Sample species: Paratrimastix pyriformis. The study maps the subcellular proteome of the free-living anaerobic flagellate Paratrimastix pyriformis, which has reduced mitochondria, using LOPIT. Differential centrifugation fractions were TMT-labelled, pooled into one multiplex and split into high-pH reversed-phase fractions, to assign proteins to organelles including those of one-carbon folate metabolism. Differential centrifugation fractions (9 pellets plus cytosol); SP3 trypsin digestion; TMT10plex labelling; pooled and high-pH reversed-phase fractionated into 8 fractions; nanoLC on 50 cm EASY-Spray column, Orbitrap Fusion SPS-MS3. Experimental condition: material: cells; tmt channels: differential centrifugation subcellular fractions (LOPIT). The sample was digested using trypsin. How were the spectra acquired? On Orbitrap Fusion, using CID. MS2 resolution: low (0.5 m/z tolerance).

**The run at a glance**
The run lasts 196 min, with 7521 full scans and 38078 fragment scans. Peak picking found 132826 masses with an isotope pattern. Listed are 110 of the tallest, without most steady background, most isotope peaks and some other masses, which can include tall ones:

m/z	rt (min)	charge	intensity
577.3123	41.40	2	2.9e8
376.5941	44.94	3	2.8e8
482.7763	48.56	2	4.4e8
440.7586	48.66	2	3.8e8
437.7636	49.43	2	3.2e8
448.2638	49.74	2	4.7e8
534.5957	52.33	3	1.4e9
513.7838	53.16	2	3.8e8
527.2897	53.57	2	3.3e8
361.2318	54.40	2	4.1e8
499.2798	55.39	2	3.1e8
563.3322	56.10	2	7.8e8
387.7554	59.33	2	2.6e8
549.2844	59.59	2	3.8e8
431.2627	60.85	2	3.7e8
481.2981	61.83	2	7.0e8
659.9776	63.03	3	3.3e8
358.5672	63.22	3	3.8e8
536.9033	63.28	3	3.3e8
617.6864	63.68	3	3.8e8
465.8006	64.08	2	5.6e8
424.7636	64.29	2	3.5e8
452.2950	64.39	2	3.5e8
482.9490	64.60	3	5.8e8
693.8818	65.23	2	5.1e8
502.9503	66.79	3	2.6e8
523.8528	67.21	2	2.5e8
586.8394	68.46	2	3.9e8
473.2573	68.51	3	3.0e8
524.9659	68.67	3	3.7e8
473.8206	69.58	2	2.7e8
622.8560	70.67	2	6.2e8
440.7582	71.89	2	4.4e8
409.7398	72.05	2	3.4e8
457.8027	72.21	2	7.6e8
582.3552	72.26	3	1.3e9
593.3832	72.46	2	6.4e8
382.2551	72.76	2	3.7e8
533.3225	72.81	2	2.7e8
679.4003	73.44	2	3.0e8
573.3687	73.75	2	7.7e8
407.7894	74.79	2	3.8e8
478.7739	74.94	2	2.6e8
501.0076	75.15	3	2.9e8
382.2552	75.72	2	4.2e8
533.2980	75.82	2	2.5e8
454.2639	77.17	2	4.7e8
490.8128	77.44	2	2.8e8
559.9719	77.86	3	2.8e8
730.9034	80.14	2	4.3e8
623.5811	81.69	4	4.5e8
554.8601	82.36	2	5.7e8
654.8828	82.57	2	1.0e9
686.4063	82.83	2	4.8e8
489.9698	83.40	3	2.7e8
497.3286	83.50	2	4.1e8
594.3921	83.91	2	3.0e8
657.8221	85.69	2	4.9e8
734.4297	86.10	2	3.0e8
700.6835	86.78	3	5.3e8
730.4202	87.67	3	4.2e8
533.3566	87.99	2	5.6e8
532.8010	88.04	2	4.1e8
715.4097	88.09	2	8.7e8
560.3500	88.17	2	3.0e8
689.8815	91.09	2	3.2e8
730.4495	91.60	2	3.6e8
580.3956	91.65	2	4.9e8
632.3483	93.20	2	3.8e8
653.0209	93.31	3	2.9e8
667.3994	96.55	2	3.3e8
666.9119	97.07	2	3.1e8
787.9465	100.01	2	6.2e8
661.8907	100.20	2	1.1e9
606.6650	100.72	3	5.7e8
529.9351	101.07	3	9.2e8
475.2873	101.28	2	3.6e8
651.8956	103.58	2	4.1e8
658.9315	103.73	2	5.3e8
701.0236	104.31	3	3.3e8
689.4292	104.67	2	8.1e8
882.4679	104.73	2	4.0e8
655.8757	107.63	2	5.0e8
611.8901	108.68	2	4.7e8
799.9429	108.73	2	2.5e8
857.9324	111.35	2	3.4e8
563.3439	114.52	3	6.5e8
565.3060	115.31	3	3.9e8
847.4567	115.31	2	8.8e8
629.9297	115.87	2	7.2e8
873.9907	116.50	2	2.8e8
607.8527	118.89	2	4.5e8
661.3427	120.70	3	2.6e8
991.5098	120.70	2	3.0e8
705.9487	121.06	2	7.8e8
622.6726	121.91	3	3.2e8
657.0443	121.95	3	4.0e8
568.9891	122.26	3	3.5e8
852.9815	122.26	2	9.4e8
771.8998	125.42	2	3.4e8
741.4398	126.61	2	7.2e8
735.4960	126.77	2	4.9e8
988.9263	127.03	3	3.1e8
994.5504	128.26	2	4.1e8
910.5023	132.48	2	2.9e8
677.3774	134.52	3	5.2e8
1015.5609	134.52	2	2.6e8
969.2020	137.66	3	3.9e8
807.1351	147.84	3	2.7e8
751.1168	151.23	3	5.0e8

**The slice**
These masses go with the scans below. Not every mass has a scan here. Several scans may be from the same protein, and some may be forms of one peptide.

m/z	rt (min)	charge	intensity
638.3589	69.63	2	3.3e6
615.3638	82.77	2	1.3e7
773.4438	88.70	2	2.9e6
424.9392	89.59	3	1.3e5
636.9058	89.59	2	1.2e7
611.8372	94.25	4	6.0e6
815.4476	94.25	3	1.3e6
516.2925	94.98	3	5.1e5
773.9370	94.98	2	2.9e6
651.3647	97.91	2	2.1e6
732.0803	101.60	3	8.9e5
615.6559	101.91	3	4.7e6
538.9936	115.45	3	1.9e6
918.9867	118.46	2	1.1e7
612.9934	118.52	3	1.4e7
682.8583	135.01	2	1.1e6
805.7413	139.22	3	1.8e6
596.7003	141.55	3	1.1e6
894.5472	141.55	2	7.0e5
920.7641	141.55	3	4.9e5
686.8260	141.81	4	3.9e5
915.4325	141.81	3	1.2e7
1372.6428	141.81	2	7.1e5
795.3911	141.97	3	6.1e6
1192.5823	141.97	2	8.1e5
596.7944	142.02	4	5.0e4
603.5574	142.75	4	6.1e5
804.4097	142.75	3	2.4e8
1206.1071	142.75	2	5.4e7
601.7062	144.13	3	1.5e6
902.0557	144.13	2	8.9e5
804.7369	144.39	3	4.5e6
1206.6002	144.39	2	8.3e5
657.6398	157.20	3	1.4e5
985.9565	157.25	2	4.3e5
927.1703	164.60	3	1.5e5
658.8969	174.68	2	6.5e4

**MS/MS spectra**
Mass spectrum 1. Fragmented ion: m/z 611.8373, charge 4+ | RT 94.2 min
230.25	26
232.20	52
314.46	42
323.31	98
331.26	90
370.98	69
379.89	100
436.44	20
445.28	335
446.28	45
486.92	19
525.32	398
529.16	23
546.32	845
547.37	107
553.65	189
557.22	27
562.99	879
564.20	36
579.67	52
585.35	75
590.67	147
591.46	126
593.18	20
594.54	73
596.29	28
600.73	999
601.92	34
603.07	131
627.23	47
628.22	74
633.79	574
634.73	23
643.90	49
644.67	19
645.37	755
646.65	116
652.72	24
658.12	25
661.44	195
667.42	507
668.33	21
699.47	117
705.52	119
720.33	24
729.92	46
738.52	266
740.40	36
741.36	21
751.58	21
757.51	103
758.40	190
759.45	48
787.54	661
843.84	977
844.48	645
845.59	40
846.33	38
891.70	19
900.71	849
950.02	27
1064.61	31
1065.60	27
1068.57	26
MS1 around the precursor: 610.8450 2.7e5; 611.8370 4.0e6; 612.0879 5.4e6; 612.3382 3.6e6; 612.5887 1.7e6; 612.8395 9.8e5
Matched peaks: y2 232.20; y6++ 323.31; y3 331.26; y7++ 379.89; y4 445.28; y4 iso1 446.28; b12+++ 525.32; y5 546.32; y5 iso1 547.37; b13+++ 562.99; b8++ 594.54; b14+++ 600.73; b15+++ 633.79; b9++ 643.90; y6 645.37; b16+++ 667.42; b17+++ 705.52; b11++ 729.92; b18+++ 738.52; y7-H2O 740.40; y7-H2O iso1 741.36; b19+++ 757.51; y7 758.40; y7 iso1 759.45; b12++ 787.54; b13++ 843.84; b14++ 900.71; b15++ 950.02
Peptide: (tmt)-M(ox)IPHHVQVVGDDLLVTNVGR (confidence 99%)

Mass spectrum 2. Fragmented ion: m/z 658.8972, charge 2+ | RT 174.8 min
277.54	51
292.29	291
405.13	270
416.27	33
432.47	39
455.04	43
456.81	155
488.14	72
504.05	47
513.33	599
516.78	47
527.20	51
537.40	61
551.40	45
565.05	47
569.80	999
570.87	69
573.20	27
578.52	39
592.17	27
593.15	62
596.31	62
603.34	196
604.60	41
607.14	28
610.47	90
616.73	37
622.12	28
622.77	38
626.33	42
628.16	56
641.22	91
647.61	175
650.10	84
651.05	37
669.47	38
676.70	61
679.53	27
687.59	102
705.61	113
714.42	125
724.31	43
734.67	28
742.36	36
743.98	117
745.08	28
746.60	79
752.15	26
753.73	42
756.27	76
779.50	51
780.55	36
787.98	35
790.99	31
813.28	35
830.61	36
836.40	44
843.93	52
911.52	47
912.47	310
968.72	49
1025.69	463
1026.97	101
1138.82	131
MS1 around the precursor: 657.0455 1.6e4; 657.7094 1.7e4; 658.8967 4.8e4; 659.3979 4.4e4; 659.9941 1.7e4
Matched peaks: y2 292.29; y3 405.13; b3 603.34; p-H2O++ 650.10; y6 714.42; b6 912.47; b7 1025.69; b8 1138.82
Peptide: (tmt)-YPIPLVIIC(cam) (confidence 99%)

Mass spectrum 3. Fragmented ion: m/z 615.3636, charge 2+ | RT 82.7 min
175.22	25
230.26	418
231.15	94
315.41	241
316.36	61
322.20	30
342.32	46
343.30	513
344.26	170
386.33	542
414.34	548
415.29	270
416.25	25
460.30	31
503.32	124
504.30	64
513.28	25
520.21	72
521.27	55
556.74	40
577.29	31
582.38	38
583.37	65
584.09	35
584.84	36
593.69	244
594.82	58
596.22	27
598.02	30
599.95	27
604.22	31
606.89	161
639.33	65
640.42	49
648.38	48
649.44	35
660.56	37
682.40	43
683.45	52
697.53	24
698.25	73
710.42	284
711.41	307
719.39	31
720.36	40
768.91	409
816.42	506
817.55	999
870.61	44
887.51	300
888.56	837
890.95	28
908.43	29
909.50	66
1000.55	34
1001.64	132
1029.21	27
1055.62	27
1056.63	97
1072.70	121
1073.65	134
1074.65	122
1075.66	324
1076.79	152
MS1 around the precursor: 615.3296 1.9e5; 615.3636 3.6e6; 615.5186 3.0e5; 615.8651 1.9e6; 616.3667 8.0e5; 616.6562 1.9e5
Matched peaks: y1 175.22; a1 315.41; y2 322.20; b1 343.30; a2 386.33; b2 414.34; y4-NH3 503.32; y4 520.21; b4 582.38; b5 639.33; y6 648.38; b6 710.42; y7 719.39; y8 816.42; y9 887.51; b8 908.43; b9 1055.62
Peptide: (tmt)-IAPAGAPTFR (confidence 99%)

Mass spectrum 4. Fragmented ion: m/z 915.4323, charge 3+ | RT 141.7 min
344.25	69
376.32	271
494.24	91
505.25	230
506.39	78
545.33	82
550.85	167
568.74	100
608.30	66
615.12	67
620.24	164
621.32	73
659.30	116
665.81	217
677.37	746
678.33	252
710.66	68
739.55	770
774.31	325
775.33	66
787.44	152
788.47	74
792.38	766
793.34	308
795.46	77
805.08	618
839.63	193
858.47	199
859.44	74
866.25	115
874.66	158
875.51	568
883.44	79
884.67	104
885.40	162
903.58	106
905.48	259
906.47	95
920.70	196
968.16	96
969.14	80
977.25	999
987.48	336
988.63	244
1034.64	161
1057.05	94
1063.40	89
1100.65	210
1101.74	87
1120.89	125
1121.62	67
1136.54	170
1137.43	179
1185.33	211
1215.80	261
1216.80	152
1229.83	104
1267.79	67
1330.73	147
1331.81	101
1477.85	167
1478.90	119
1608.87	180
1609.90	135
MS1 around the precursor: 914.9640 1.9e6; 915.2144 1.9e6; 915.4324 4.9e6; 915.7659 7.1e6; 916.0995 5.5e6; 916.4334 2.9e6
Matched peaks: y1 376.32; b7++ 494.24; y2 505.25; y2 iso1 506.39; b3 545.33; b8++ 550.85; y8++ 568.74; b9++ 608.30; y3 620.24; y3 iso1 621.32; b4 659.30; b10++ 665.81; y4 677.37; y4 iso1 678.33; b11++ 739.55; b5 787.44; b5 iso1 788.47; y5 792.38; y5 iso1 793.34; b12++ 805.08; b6 858.47; b6 iso1 859.44; y6 905.48; y6 iso1 906.47; b14++ 920.70; b15-H2O++ 968.16; b15++ 977.25; b7 987.48; b7 iso1 988.63; b16++ or y16-H2O++ 1034.64; b17++ 1063.40; y17++ or b8 1100.65; b18++ 1120.89; y8 1136.54; b19++ 1185.33; b10 1330.73; b10 iso1 1331.81; b12 1608.87; b12 iso1 1609.90
Peptide: (tmt)-SVENQAELDDFMC(cam)ALDGDEK(tmt) (confidence 99%)

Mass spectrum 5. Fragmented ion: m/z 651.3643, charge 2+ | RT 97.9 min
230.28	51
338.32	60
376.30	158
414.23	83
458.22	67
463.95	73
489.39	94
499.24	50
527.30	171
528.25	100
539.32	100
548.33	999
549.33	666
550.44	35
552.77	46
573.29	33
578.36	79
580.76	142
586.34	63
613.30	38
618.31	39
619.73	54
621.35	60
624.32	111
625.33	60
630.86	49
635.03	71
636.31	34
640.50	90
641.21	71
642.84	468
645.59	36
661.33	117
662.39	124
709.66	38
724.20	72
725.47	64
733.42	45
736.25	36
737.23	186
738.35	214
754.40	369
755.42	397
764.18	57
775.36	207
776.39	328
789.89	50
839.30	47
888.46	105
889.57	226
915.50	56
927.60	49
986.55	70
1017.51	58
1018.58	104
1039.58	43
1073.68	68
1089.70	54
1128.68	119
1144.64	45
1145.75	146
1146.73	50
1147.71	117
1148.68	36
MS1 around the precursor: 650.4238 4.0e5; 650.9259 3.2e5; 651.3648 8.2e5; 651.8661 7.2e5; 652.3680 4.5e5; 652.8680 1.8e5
Matched peaks: b5 414.23; a6 499.24; b6 527.30; y4 548.33; y10++ 580.76; a7 613.30; b7-NH3 624.32; b7-NH3 iso1 625.33; b7 641.21; y5 661.33; b8 754.40; y6 775.36; y7 888.46; y8 1017.51
Peptide: AAAAELNIPLYR (confidence 99%)

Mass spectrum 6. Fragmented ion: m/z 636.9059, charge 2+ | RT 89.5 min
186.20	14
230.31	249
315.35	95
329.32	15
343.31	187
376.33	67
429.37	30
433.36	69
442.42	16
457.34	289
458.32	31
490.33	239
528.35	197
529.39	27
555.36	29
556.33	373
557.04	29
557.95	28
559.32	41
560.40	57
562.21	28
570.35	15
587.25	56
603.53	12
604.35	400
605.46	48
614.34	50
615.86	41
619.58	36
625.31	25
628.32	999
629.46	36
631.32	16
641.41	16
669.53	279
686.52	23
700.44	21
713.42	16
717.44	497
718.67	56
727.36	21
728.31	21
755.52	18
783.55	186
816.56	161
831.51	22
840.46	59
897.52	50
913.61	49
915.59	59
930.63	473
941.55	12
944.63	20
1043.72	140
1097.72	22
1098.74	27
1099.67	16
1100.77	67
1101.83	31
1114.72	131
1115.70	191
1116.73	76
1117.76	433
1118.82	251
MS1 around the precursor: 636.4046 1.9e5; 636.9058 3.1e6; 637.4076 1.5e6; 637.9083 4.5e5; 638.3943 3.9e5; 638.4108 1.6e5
Matched peaks: a1 315.35; b1 343.31; y1 376.33; a2 429.37; y2 433.36; b2 457.34; b2 iso1 458.32; y3 490.33; a3 528.35; b3 556.33; y4 604.35; y4 iso1 605.46; p-H2O++ 628.32; b4 669.53; y5-NH3 700.44; y5 717.44; b5 783.55; y6 816.56; b6 840.46; b7 897.52; y7-NH3 913.61; y7 930.63
Peptide: (tmt)-LNVLNGGK(tmt) (confidence 99%)

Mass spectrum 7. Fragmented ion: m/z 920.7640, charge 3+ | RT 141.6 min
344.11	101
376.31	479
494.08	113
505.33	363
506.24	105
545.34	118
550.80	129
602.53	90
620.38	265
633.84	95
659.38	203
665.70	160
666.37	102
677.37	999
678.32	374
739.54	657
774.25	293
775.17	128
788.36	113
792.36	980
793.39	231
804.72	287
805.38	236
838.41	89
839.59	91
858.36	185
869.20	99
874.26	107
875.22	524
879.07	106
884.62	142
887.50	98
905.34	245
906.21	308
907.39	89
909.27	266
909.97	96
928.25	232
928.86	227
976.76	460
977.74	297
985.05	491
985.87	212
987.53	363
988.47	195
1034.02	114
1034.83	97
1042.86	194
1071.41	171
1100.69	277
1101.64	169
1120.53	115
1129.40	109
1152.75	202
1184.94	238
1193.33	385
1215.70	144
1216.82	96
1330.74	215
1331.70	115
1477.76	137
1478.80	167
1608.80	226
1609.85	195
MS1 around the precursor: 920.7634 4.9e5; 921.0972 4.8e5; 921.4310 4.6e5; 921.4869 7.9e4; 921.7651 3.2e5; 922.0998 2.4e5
Against scan 4, the neutral mass is about 16.00 Da heavier. Recurring here: scan 4's b10, b10++, b11++, y1, y2, y3, y4 and y5. Shifted by that mass, divided by the ion's charge: that scan's b15++ to 985.05, b19++ to 1193.33.
Matched peaks: y1 376.31; y2 505.33; y2 iso1 506.24; b3 545.34; y3 620.38; b4 659.38; b10++ 665.70; y4 677.37; y4 iso1 678.32; b11++ 739.54; y5 792.36; y5 iso1 793.39; b6 858.36; y13++ or y6-H2O 887.50; b15++ 985.05; b7 or y15++ 987.53; b8 1100.69; b8 iso1 1101.64; b19++ 1193.33; b9 1215.70; b9 iso1 1216.82; b10 1330.74; b10 iso1 1331.70; b11 1477.76
Peptide: (tmt)-SVENQAELDDFM(ox)C(cam)ALDGDEK(tmt) (confidence 99%)

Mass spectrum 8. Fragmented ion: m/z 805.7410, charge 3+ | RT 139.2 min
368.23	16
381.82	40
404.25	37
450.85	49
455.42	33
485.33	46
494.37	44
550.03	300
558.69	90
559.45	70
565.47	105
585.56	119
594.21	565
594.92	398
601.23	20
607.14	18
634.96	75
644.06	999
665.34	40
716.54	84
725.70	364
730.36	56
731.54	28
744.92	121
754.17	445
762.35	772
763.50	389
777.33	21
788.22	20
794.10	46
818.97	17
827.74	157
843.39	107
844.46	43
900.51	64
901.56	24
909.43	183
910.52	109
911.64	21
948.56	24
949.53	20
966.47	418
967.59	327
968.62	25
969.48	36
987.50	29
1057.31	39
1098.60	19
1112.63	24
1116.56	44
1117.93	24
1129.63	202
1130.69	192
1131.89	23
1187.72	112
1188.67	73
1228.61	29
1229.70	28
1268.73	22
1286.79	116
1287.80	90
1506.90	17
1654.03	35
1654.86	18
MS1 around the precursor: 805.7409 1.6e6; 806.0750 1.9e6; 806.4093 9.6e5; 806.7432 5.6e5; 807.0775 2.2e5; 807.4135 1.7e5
Matched peaks: y6++ 381.82; y3 404.25; y7++ 455.42; b8++ 558.69; y9++ 565.47; b9-H2O++ 585.56; y4 594.21; b3 601.23; b10-H2O++ 634.96; b10++ 644.06; y5 665.34; b11-H2O++ 716.54; b11++ 725.70; b4 730.36; b4 iso1 731.54; b12-H2O++ 744.92; b12++ 754.17; y6 762.35; y6 iso1 763.50; b13++ 827.74; b5 or y15++ 843.39; b6 900.51; b6 iso1 901.56; y7 909.43; y7 iso1 910.52; y8-H2O 948.56; y8 966.47; y8 iso1 967.59; b7-H2O 969.48; b7 987.50; b17++ 1057.31; b8 1116.56; y9 1129.63; b9 1187.72; b9 iso1 1188.67; y10 1228.61; y10 iso1 1229.70; b10-H2O 1268.73; b10 1286.79; b10 iso1 1287.80; b12 1506.90
Peptide: (tmt)-IEEELGSEAVYGFPAW(kyn)TQR (confidence 85%)

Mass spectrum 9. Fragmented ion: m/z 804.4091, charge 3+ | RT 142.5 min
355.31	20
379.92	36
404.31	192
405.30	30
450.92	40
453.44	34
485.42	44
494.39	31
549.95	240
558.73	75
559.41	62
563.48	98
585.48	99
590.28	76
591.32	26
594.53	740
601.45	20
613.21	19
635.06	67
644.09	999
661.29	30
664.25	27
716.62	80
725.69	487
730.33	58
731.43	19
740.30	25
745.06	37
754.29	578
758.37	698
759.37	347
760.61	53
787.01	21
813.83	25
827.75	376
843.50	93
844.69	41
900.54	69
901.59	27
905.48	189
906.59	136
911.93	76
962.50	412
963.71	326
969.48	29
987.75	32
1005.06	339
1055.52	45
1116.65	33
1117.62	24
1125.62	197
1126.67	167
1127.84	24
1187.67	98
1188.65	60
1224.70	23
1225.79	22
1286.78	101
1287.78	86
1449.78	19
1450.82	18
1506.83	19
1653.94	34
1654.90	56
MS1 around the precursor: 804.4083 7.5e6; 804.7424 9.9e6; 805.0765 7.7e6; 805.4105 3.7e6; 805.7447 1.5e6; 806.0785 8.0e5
Compared with scan 8, this peptide measures about 4.00 Da lighter. Shared peaks include that scan's b9, b10, b10++, b11++, b12, b12++, b13++ and y3. Shifted by that mass, divided by the ion's charge: scan 8's y4 to 590.28, y5 to 661.29, y6 to 758.37, y6++ to 379.92, y7 to 905.48.
Matched peaks: y6++ 379.92; y3 404.31; y3 iso1 405.30; y7++ 453.44; b8-H2O++ 549.95; y9++ 563.48; b9-H2O++ 585.48; y4 590.28; y4 iso1 591.32; b9++ 594.53; b3 601.45; b10-H2O++ 635.06; b10++ 644.09; y5 661.29; b11++ 725.69; b4 730.33; b4 iso1 731.43; b12-H2O++ 745.06; b12++ 754.29; y6 758.37; y6 iso1 759.37; b13++ 827.75; b5 843.50; b5 iso1 844.69; b6 900.54; b6 iso1 901.59; y7 905.48; y7 iso1 906.59; y8 962.50; b7-H2O 969.48; b8 1116.65; b8 iso1 1117.62; y9 1125.62; y9 iso1 1126.67; b9 1187.67; b9 iso1 1188.65; y10 1224.70; y10 iso1 1225.79; b10 1286.78; b10 iso1 1287.78; b11 1449.78; b11 iso1 1450.82; b12 1506.83; b13 1653.94
Peptide: (tmt)-IEEELGSEAVYGFPAWTQR (confidence 99%)

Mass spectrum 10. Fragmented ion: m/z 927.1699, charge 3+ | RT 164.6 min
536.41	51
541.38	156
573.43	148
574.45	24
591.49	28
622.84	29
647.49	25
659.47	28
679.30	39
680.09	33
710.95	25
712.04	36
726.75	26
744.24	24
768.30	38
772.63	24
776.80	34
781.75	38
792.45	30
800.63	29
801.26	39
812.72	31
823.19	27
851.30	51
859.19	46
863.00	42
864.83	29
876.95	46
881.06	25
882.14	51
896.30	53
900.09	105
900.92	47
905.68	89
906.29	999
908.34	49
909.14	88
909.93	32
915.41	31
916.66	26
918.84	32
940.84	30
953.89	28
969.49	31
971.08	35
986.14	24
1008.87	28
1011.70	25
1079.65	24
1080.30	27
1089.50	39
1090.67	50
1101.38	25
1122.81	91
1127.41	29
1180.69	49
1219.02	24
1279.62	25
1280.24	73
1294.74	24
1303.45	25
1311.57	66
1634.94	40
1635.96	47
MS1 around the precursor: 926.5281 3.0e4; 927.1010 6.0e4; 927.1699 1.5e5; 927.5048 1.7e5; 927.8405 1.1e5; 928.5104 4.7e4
Matched peaks: y4 536.41; b7++ 573.43; y11++ 647.49; y12++ 712.04; b10++ 744.24; b11++ 800.63; b12++ 851.30; y9 1079.65; b17++ 1122.81; y10 1180.69; b20++ 1303.45; y14 1634.94; y14 iso1 1635.96
Peptide: (tmt)-AAM(ox)K(tmt)PGDVLELTDEALDFLTR (confidence 99%)

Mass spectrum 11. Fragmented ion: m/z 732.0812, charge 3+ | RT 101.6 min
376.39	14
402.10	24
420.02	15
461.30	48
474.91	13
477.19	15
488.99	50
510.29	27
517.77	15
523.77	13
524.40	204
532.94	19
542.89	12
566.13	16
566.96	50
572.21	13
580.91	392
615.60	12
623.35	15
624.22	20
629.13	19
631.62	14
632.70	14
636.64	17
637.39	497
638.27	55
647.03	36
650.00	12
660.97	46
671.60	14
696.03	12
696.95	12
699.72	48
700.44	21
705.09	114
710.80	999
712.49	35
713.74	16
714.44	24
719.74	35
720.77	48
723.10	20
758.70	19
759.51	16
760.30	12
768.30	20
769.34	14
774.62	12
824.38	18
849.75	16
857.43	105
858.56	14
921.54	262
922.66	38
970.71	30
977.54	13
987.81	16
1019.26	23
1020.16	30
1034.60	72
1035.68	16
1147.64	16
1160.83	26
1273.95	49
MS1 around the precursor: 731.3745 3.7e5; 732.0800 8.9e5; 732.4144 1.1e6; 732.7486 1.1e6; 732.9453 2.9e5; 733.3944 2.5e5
Matched peaks: y8++ 461.30; b5++ 488.99; b6++ 524.40; b7++ 580.91; y5 624.22; b8++ 637.39; y8 921.54; y8 iso1 922.66; y9 1034.60; y9 iso1 1035.68; b7 1160.83; b8 1273.95
Peptide: (tmt)-K(tmt)FGANAILPISM(ox)AAC(cam)R (confidence 99%)

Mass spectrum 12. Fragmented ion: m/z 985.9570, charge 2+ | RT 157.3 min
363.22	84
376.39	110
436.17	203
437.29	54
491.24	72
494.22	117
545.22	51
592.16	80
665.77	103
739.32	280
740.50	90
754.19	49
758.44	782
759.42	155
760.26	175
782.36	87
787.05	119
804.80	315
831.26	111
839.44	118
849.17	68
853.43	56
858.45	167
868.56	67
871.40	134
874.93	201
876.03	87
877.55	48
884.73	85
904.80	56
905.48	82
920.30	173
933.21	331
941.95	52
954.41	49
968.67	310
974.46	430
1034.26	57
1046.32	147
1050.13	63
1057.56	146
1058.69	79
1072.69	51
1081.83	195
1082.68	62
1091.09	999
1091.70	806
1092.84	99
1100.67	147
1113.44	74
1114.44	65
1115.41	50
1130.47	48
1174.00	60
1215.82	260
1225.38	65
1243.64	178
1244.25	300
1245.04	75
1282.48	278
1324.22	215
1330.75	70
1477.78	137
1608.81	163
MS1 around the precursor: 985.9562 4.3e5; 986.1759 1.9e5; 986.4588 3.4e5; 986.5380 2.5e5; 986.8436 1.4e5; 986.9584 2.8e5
Relative to scan 4, this peptide measures about 773.38 Da lighter. Shared peaks include scan 4's b6, b10 and b12. Moved by the same mass: scan 4's y8 to 363.22 (y3 here).
Matched peaks: y3 363.22; y4 494.22; y6-NH3 739.32; y6-NH3 iso1 740.50; y7-H2O 853.43; b6 858.45; y7 871.40; a8 1072.69; b8 1100.67; y9 1113.44; y9 iso1 1114.44; b9 1215.82; b10 1330.75; b11 1477.78; b12 1608.81
Peptide: (tmt)-SVENQAELDDFMC(cam)AL (confidence 90%)

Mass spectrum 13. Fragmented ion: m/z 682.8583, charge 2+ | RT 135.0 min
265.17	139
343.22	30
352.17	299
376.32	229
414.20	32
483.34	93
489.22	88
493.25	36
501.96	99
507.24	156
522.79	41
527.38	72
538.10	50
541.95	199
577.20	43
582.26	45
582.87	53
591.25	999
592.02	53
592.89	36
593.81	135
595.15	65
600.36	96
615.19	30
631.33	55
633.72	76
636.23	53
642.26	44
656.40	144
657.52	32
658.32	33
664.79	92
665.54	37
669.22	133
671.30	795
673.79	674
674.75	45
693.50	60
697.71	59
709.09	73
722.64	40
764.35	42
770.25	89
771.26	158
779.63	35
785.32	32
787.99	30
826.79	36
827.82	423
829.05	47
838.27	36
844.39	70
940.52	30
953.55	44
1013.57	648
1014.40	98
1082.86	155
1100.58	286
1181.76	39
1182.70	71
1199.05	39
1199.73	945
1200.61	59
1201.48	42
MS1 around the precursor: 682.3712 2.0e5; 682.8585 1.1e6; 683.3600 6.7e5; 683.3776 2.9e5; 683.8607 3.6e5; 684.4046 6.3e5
Matched peaks: y2 265.17; b1 343.22; y3 352.17; b3 527.38; y4 538.10; y5-H2O 577.20; b4 656.40; b4 iso1 657.52; p-H2O++ 673.79; y7 838.27; b7 1013.57; b7 iso1 1014.40; b8 1100.58; b9-H2O 1181.76; b9-NH3 1182.70; b9 1199.73; b9 iso1 1200.61
Peptide: (tmt)-LALENGWSVM(ox) (confidence 99%)

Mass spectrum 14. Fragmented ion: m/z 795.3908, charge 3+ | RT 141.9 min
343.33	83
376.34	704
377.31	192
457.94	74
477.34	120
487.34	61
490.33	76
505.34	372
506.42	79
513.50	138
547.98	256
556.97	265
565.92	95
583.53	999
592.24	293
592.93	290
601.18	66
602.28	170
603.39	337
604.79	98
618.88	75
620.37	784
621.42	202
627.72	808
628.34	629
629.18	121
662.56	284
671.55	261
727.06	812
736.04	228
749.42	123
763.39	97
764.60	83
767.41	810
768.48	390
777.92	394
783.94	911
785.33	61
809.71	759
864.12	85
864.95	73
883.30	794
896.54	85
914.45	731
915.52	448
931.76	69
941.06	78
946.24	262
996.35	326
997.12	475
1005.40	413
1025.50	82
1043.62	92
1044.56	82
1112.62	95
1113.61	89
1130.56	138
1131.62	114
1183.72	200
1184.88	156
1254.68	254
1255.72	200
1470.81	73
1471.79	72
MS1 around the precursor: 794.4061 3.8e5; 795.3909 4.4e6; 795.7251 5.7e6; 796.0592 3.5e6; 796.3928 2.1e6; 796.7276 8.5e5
Matched peaks: b1 343.33; y1 376.34; y1 iso1 377.31; y5++ 457.94; y2-H2O 487.34; b2 490.33; y2 505.34; y2 iso1 506.42; b6++ or y6-H2O++ 513.50; b7++ or y7-H2O++ 556.97; y7++ 565.92; b8-H2O++ 583.53; b8++ or y8-H2O++ 592.24; y8++ 601.18; y3-H2O 602.28; b3 603.39; b9-H2O++ 618.88; y3 620.37; y3 iso1 621.42; b9++ 627.72; b10-H2O++ 662.56; b10++ or y10-H2O++ 671.55; b11-H2O++ 727.06; b11++ 736.04; y4-H2O 749.42; b4 763.39; y4 767.41; y4 iso1 768.48; b12++ 809.71; b13++ 883.30; y5-H2O 896.54; y5 914.45; y5 iso1 915.52; b15++ 1005.40; b6 1025.50; y6 1043.62; b7 1112.62; y7 1130.56; y7 iso1 1131.62; b8 1183.72; b8 iso1 1184.88; b9 or y9-H2O 1254.68; b11 1470.81; b11 iso1 1471.79
Peptide: (tmt)-IFIC(cam)M(ox)DSAASEFFDEK(tmt) (confidence 99%)

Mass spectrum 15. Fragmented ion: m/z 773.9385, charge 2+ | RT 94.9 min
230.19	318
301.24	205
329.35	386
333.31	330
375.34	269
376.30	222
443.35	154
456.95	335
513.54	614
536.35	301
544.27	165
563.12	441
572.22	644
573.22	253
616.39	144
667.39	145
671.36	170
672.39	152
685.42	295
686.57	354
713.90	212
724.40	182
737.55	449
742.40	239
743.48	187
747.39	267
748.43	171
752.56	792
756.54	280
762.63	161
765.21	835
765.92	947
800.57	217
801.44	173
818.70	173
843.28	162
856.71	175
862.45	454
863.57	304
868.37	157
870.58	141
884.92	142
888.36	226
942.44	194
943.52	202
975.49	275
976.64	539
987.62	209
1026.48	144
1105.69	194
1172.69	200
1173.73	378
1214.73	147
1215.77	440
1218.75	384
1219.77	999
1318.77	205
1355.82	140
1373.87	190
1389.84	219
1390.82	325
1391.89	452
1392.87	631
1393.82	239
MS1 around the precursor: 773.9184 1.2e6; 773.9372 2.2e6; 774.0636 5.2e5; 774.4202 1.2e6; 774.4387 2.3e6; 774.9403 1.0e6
Matched peaks: a1 301.24; b1 329.35; y3 375.34; b2 443.35; a3 544.27; b3 572.22; b3 iso1 573.22; b4-H2O 667.39; b4 685.42; b5-H2O 724.40; b5 742.40; p-H2O++ 765.21; p-NH3++ 765.92; y8 862.45; y8 iso1 863.57; b7 942.44; y9 975.49; b8-NH3 1026.48; b9 1172.69; y11 1218.75; b11-NH3 1355.82
Peptide: (tmt)-VNQ(deam)IGTVTESIR (confidence 90%); alternatively (tmt)-VN(deam)QIGTVTESIR (confidence 10%)

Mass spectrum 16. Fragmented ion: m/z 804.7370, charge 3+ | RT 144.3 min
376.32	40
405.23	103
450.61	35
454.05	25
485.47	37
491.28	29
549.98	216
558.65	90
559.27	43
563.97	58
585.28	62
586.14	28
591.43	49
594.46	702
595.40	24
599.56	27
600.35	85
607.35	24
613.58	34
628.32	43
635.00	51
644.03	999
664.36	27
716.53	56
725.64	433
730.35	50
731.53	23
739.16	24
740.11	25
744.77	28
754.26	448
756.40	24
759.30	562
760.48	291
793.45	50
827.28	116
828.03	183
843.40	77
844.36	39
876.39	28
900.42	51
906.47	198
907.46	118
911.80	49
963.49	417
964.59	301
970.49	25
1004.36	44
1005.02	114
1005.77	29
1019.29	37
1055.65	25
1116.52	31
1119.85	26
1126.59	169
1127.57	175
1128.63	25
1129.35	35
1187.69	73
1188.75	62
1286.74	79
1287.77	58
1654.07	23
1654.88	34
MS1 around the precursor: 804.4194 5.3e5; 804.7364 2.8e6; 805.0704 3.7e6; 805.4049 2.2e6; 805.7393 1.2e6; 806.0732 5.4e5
Against scan 9, the neutral mass is about 0.98 Da heavier. The peaks in common include that scan's b9, b9++, b10, b10++, b11++, b12++, b13++ and y9++.
Matched peaks: y3 405.23; b8-H2O++ 549.98; y9++ 563.97; b9-H2O++ 585.28; y4 591.43; b9++ 594.46; b10-H2O++ 635.00; b10++ 644.03; b11-H2O++ 716.53; b11++ 725.64; b4 730.35; b4 iso1 731.53; b12++ 754.26; y6 759.30; y6 iso1 760.48; b13++ 827.28; b5 843.40; b5 iso1 844.36; b6 900.42; y7 906.47; y7 iso1 907.46; y8 963.49; y8 iso1 964.59; b8 1116.52; y9 1126.59; b9 1187.69; b9 iso1 1188.75; b10 1286.74; b10 iso1 1287.77
Peptide: (tmt)-IEEELGSEAVYGFPAWTQ(deam)R (confidence 90%)

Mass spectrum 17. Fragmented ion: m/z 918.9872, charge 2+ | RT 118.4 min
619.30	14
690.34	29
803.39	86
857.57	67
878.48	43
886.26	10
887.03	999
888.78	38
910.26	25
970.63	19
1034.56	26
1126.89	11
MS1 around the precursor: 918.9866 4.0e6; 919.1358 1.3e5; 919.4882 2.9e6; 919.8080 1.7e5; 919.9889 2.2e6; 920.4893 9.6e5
Matched peaks: b4 619.30; b5 690.34; b6 803.39; y9 1034.56
Peptide: (tmt)-FGANAILPISM(ox)AAC(cam)R (confidence 90%)

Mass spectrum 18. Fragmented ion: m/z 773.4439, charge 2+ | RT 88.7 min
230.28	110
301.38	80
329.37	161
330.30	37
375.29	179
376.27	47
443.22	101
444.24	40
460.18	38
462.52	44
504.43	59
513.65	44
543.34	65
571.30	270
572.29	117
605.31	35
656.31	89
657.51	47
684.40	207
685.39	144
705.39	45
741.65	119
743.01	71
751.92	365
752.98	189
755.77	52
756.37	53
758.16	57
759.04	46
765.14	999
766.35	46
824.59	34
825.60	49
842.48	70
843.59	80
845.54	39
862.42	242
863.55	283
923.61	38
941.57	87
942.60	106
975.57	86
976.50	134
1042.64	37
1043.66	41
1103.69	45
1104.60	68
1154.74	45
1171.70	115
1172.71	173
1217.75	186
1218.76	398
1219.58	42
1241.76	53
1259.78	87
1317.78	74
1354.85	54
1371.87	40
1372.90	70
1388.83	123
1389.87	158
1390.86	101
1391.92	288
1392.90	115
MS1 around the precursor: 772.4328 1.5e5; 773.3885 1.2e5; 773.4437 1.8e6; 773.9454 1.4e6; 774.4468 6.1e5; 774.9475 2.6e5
Against scan 15, the neutral mass is about 0.99 Da lighter. Shared peaks include that scan's b1, b2, y3, y8 and y9.
Matched peaks: a1 301.38; b1 329.37; y3 375.29; y3 iso1 376.27; b2 443.22; b2 iso1 444.24; y4 504.43; b3 571.30; b3 iso1 572.29; y5 605.31; a4 656.31; b4 684.40; b5 741.65; b6-H2O 824.59; b6-NH3 825.60; b6 842.48; y8-NH3 845.54; y8 862.42; b7-H2O 923.61; b7 941.57; y9 975.57; b8 1042.64; y10 1103.69; b9-NH3 1154.74; b9 1171.70; y11 1217.75; b10-NH3 1241.76; b11-NH3 1354.85; b11 1371.87
Peptide: (tmt)-VNQIGTVTESIR (confidence 99%)

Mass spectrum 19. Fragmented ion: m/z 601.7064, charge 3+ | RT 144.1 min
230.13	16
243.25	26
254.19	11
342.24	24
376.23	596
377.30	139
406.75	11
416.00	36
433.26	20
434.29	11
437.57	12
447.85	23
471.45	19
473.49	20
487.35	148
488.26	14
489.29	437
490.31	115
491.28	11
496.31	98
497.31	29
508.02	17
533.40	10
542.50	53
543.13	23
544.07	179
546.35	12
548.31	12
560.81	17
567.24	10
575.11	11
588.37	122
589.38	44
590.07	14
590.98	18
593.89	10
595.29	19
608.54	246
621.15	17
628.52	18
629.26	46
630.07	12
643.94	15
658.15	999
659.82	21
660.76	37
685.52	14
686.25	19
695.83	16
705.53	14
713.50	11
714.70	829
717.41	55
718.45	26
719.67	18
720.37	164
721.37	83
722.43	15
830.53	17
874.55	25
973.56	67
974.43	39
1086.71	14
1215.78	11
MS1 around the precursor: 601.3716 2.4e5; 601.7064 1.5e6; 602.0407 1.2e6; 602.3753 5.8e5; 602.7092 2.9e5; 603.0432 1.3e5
Matched peaks: y1 376.23; y1 iso1 377.30; y5++ 416.00; b7++ 487.35; y2 489.29; y2 iso1 490.31; y8++ 542.50; b8++ 544.07; y3 588.37; y3 iso1 589.38; b9++ 608.54; b10++ 658.15; b11++ 714.70; y4 717.41; y4 iso1 718.45; b4 720.37; b4 iso1 721.37; b6 874.55; b7 973.56; b7 iso1 974.43
Peptide: (tmt)-VEYVPGVLEVLK(tmt) (confidence 99%)

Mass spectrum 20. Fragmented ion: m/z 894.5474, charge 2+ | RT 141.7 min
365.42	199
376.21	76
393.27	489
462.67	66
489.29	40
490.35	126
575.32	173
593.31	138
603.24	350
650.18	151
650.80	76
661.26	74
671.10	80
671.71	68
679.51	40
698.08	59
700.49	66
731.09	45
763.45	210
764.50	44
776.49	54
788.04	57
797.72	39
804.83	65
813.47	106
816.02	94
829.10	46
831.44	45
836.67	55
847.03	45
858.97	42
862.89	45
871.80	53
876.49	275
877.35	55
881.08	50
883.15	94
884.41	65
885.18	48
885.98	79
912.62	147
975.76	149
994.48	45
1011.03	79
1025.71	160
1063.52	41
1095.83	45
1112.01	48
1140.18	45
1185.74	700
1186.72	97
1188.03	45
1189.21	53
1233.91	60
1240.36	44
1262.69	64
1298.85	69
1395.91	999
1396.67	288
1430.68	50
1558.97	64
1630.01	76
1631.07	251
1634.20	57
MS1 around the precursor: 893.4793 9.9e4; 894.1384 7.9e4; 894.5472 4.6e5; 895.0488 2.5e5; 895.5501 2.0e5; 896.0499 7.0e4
Relative to scan 2, this peptide measures about 471.30 Da heavier. Recurring here: scan 2's b3, b6 and b7. Moved by the same mass: that scan's y2 to 763.45 (y4 here), y3 to 876.49 (y5 here), y6 to 1185.74 (y8 here).
Matched peaks: y1 376.21; b1 393.27; y2 or b2 490.35; a3 575.32; y8++ 593.31; b3 603.24; y9++ or y3 650.18; b4 700.49; y4 763.45; y4 iso1 764.50; b5 813.47; y5 876.49; y5 iso1 877.35; b6 912.62; y6 975.76; b7 1025.71; y8 1185.74; y8 iso1 1186.72; y10 1395.91
Peptide: (tmt)-YPIPLVIIC(cam)NK(tmt) (confidence 99%)

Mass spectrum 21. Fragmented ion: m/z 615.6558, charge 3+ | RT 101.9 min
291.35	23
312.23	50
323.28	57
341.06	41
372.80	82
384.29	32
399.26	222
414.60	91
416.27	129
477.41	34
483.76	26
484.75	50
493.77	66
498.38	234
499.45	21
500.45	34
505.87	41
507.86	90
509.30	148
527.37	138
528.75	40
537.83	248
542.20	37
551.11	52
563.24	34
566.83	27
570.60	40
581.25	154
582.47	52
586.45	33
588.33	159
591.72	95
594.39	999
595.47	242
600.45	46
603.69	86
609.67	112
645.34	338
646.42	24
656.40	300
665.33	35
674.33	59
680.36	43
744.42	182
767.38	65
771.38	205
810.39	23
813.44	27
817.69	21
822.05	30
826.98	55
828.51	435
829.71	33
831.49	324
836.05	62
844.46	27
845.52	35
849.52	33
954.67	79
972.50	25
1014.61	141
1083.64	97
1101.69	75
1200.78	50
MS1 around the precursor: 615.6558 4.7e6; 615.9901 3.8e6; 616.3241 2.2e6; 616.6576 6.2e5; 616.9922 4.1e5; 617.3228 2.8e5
Matched peaks: y2 312.23; y5++ 323.28; y6++ 372.80; y3 399.26; y7++ 416.27; y4 498.38; b7++ 507.86; y8++ 509.30; b3 527.37; y9++ 537.83; p-H2O+++ 609.67; y5 645.34; y5 iso1 646.42; b4 656.40; y6 744.42; b5 771.38; y7-H2O 813.44; b6 828.51; b6 iso1 829.71; y7 831.49; b13++ 836.05; b7 1014.61; b8-H2O 1083.64; b8 1101.69; b9 1200.78
Peptide: (tmt)-LALEN(deam)GWSVM(ox)VSHR (confidence 99%)

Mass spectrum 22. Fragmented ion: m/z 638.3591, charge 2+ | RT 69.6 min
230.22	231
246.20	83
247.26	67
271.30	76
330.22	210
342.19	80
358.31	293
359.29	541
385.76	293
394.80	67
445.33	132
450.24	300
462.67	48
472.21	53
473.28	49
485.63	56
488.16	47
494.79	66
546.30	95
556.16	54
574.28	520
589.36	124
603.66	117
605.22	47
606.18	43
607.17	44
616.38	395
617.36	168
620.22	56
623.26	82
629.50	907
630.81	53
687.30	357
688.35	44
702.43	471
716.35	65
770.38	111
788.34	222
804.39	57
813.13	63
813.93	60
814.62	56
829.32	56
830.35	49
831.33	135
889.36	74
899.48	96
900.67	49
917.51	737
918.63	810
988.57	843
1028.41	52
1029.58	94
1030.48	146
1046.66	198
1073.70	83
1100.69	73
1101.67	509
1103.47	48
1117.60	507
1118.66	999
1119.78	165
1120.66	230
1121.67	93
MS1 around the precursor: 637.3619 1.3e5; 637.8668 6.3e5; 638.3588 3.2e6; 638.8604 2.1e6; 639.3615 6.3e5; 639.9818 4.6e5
Matched peaks: y2-NH3 271.30; a1 330.22; y3-NH3 342.19; b1 358.31; y3 359.29; b2 445.33; a3 546.30; b3 574.28; y5 589.36; p-H2O++ 629.50; b4 687.30; b4 iso1 688.35; y6 702.43; b5-H2O 770.38; b5 788.34; b6-H2O 899.48; b6-H2O iso1 900.67; b6 917.51; y8 918.63; b7 988.57; b8 1101.67
Peptide: (tmt)-QSELTEAIR (confidence 99%)

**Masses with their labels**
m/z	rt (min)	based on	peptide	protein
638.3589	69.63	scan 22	(tmt)-QSELTEAIR	Mitochondrial Rho GTPase 1 (A0ABQ8UR30)
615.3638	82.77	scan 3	(tmt)-IAPAGAPTFR	phosphopyruvate hydratase (A0SNX4)
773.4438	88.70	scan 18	(tmt)-VNQIGTVTESIR	phosphopyruvate hydratase (A0SNX4)
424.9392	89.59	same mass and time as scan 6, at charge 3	(tmt)-LNVLNGGK(tmt)	phosphopyruvate hydratase (A0SNX4)
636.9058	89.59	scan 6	(tmt)-LNVLNGGK(tmt)	phosphopyruvate hydratase (A0SNX4)
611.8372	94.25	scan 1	(tmt)-M(ox)IPHHVQVVGDDLLVTNVGR	phosphopyruvate hydratase (A0SNX4)
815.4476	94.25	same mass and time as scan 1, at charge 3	(tmt)-M(ox)IPHHVQVVGDDLLVTNVGR	phosphopyruvate hydratase (A0SNX4)
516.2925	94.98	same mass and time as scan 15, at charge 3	(tmt)-VNQ(deam)IGTVTESIR (site uncertain)	phosphopyruvate hydratase (A0SNX4)
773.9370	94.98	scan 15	(tmt)-VNQ(deam)IGTVTESIR (site uncertain)	phosphopyruvate hydratase (A0SNX4)
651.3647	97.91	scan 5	AAAAELNIPLYR	phosphopyruvate hydratase (A0SNX4)
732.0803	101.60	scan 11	(tmt)-K(tmt)FGANAILPISM(ox)AAC(cam)R	phosphopyruvate hydratase (A0SNX4)
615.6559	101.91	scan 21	(tmt)-LALEN(deam)GWSVM(ox)VSHR	phosphopyruvate hydratase (A0SNX4)
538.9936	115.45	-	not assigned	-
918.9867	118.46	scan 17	(tmt)-FGANAILPISM(ox)AAC(cam)R	phosphopyruvate hydratase (A0SNX4)
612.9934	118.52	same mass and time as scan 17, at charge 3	(tmt)-FGANAILPISM(ox)AAC(cam)R	phosphopyruvate hydratase (A0SNX4)
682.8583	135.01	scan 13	(tmt)-LALENGWSVM(ox)	phosphopyruvate hydratase (A0SNX4)
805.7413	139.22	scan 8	(tmt)-IEEELGSEAVYGFPAW(kyn)TQR	phosphopyruvate hydratase (A0SNX4)
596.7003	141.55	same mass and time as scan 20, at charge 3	(tmt)-YPIPLVIIC(cam)NK(tmt)	Mitochondrial Rho GTPase 1 (A0ABQ8UR30)
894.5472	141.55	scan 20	(tmt)-YPIPLVIIC(cam)NK(tmt)	Mitochondrial Rho GTPase 1 (A0ABQ8UR30)
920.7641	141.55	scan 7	(tmt)-SVENQAELDDFM(ox)C(cam)ALDGDEK(tmt)	phosphopyruvate hydratase (A0SNX4)
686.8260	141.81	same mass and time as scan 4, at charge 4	(tmt)-SVENQAELDDFMC(cam)ALDGDEK(tmt)	phosphopyruvate hydratase (A0SNX4)
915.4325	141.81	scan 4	(tmt)-SVENQAELDDFMC(cam)ALDGDEK(tmt)	phosphopyruvate hydratase (A0SNX4)
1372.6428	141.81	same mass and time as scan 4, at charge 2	(tmt)-SVENQAELDDFMC(cam)ALDGDEK(tmt)	phosphopyruvate hydratase (A0SNX4)
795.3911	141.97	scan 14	(tmt)-IFIC(cam)M(ox)DSAASEFFDEK(tmt)	phosphopyruvate hydratase (A0SNX4)
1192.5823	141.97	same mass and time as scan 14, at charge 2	(tmt)-IFIC(cam)M(ox)DSAASEFFDEK(tmt)	phosphopyruvate hydratase (A0SNX4)
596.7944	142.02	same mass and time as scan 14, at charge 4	(tmt)-IFIC(cam)M(ox)DSAASEFFDEK(tmt)	phosphopyruvate hydratase (A0SNX4)
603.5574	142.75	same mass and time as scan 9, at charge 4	(tmt)-IEEELGSEAVYGFPAWTQR	phosphopyruvate hydratase (A0SNX4)
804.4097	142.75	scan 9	(tmt)-IEEELGSEAVYGFPAWTQR	phosphopyruvate hydratase (A0SNX4)
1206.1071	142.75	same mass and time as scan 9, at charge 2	(tmt)-IEEELGSEAVYGFPAWTQR	phosphopyruvate hydratase (A0SNX4)
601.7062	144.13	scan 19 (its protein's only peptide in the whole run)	(tmt)-VEYVPGVLEVLK(tmt)	Transmembrane protein 231 (A0ABQ8UVF8) (rests on one peptide)
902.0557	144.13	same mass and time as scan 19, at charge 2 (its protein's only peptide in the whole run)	(tmt)-VEYVPGVLEVLK(tmt)	Transmembrane protein 231 (A0ABQ8UVF8) (rests on one peptide)
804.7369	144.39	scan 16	(tmt)-IEEELGSEAVYGFPAWTQ(deam)R	phosphopyruvate hydratase (A0SNX4)
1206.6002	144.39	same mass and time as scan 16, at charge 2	(tmt)-IEEELGSEAVYGFPAWTQ(deam)R	phosphopyruvate hydratase (A0SNX4)
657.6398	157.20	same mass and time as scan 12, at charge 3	(tmt)-SVENQAELDDFMC(cam)AL	phosphopyruvate hydratase (A0SNX4)
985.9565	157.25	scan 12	(tmt)-SVENQAELDDFMC(cam)AL	phosphopyruvate hydratase (A0SNX4)
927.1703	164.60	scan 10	(tmt)-AAM(ox)K(tmt)PGDVLELTDEALDFLTR	Mitochondrial Rho GTPase 1 (A0ABQ8UR30)
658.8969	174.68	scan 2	(tmt)-YPIPLVIIC(cam)	Mitochondrial Rho GTPase 1 (A0ABQ8UR30)

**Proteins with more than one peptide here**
- Scans 1, 3, 4, 5, 6, 7, 8, 9, 11, 12, 13, 14, 15, 16, 17, 18 and 21: 13 peptides of phosphopyruvate hydratase (PAPYR_1396, A0SNX4). These scans cover residues 82-101, 104-131, 149-156, 169-178, 239-254, 312-331, 348-359, 363-376 and 417-435 of its 440 residues.
- Scans 2, 10, 20 and 22: 4 peptides of Mitochondrial Rho GTPase 1 (PAPYR_2826, A0ABQ8UR30). These scans cover residues 114-124, 243-251 and 316-336 of its 450 residues.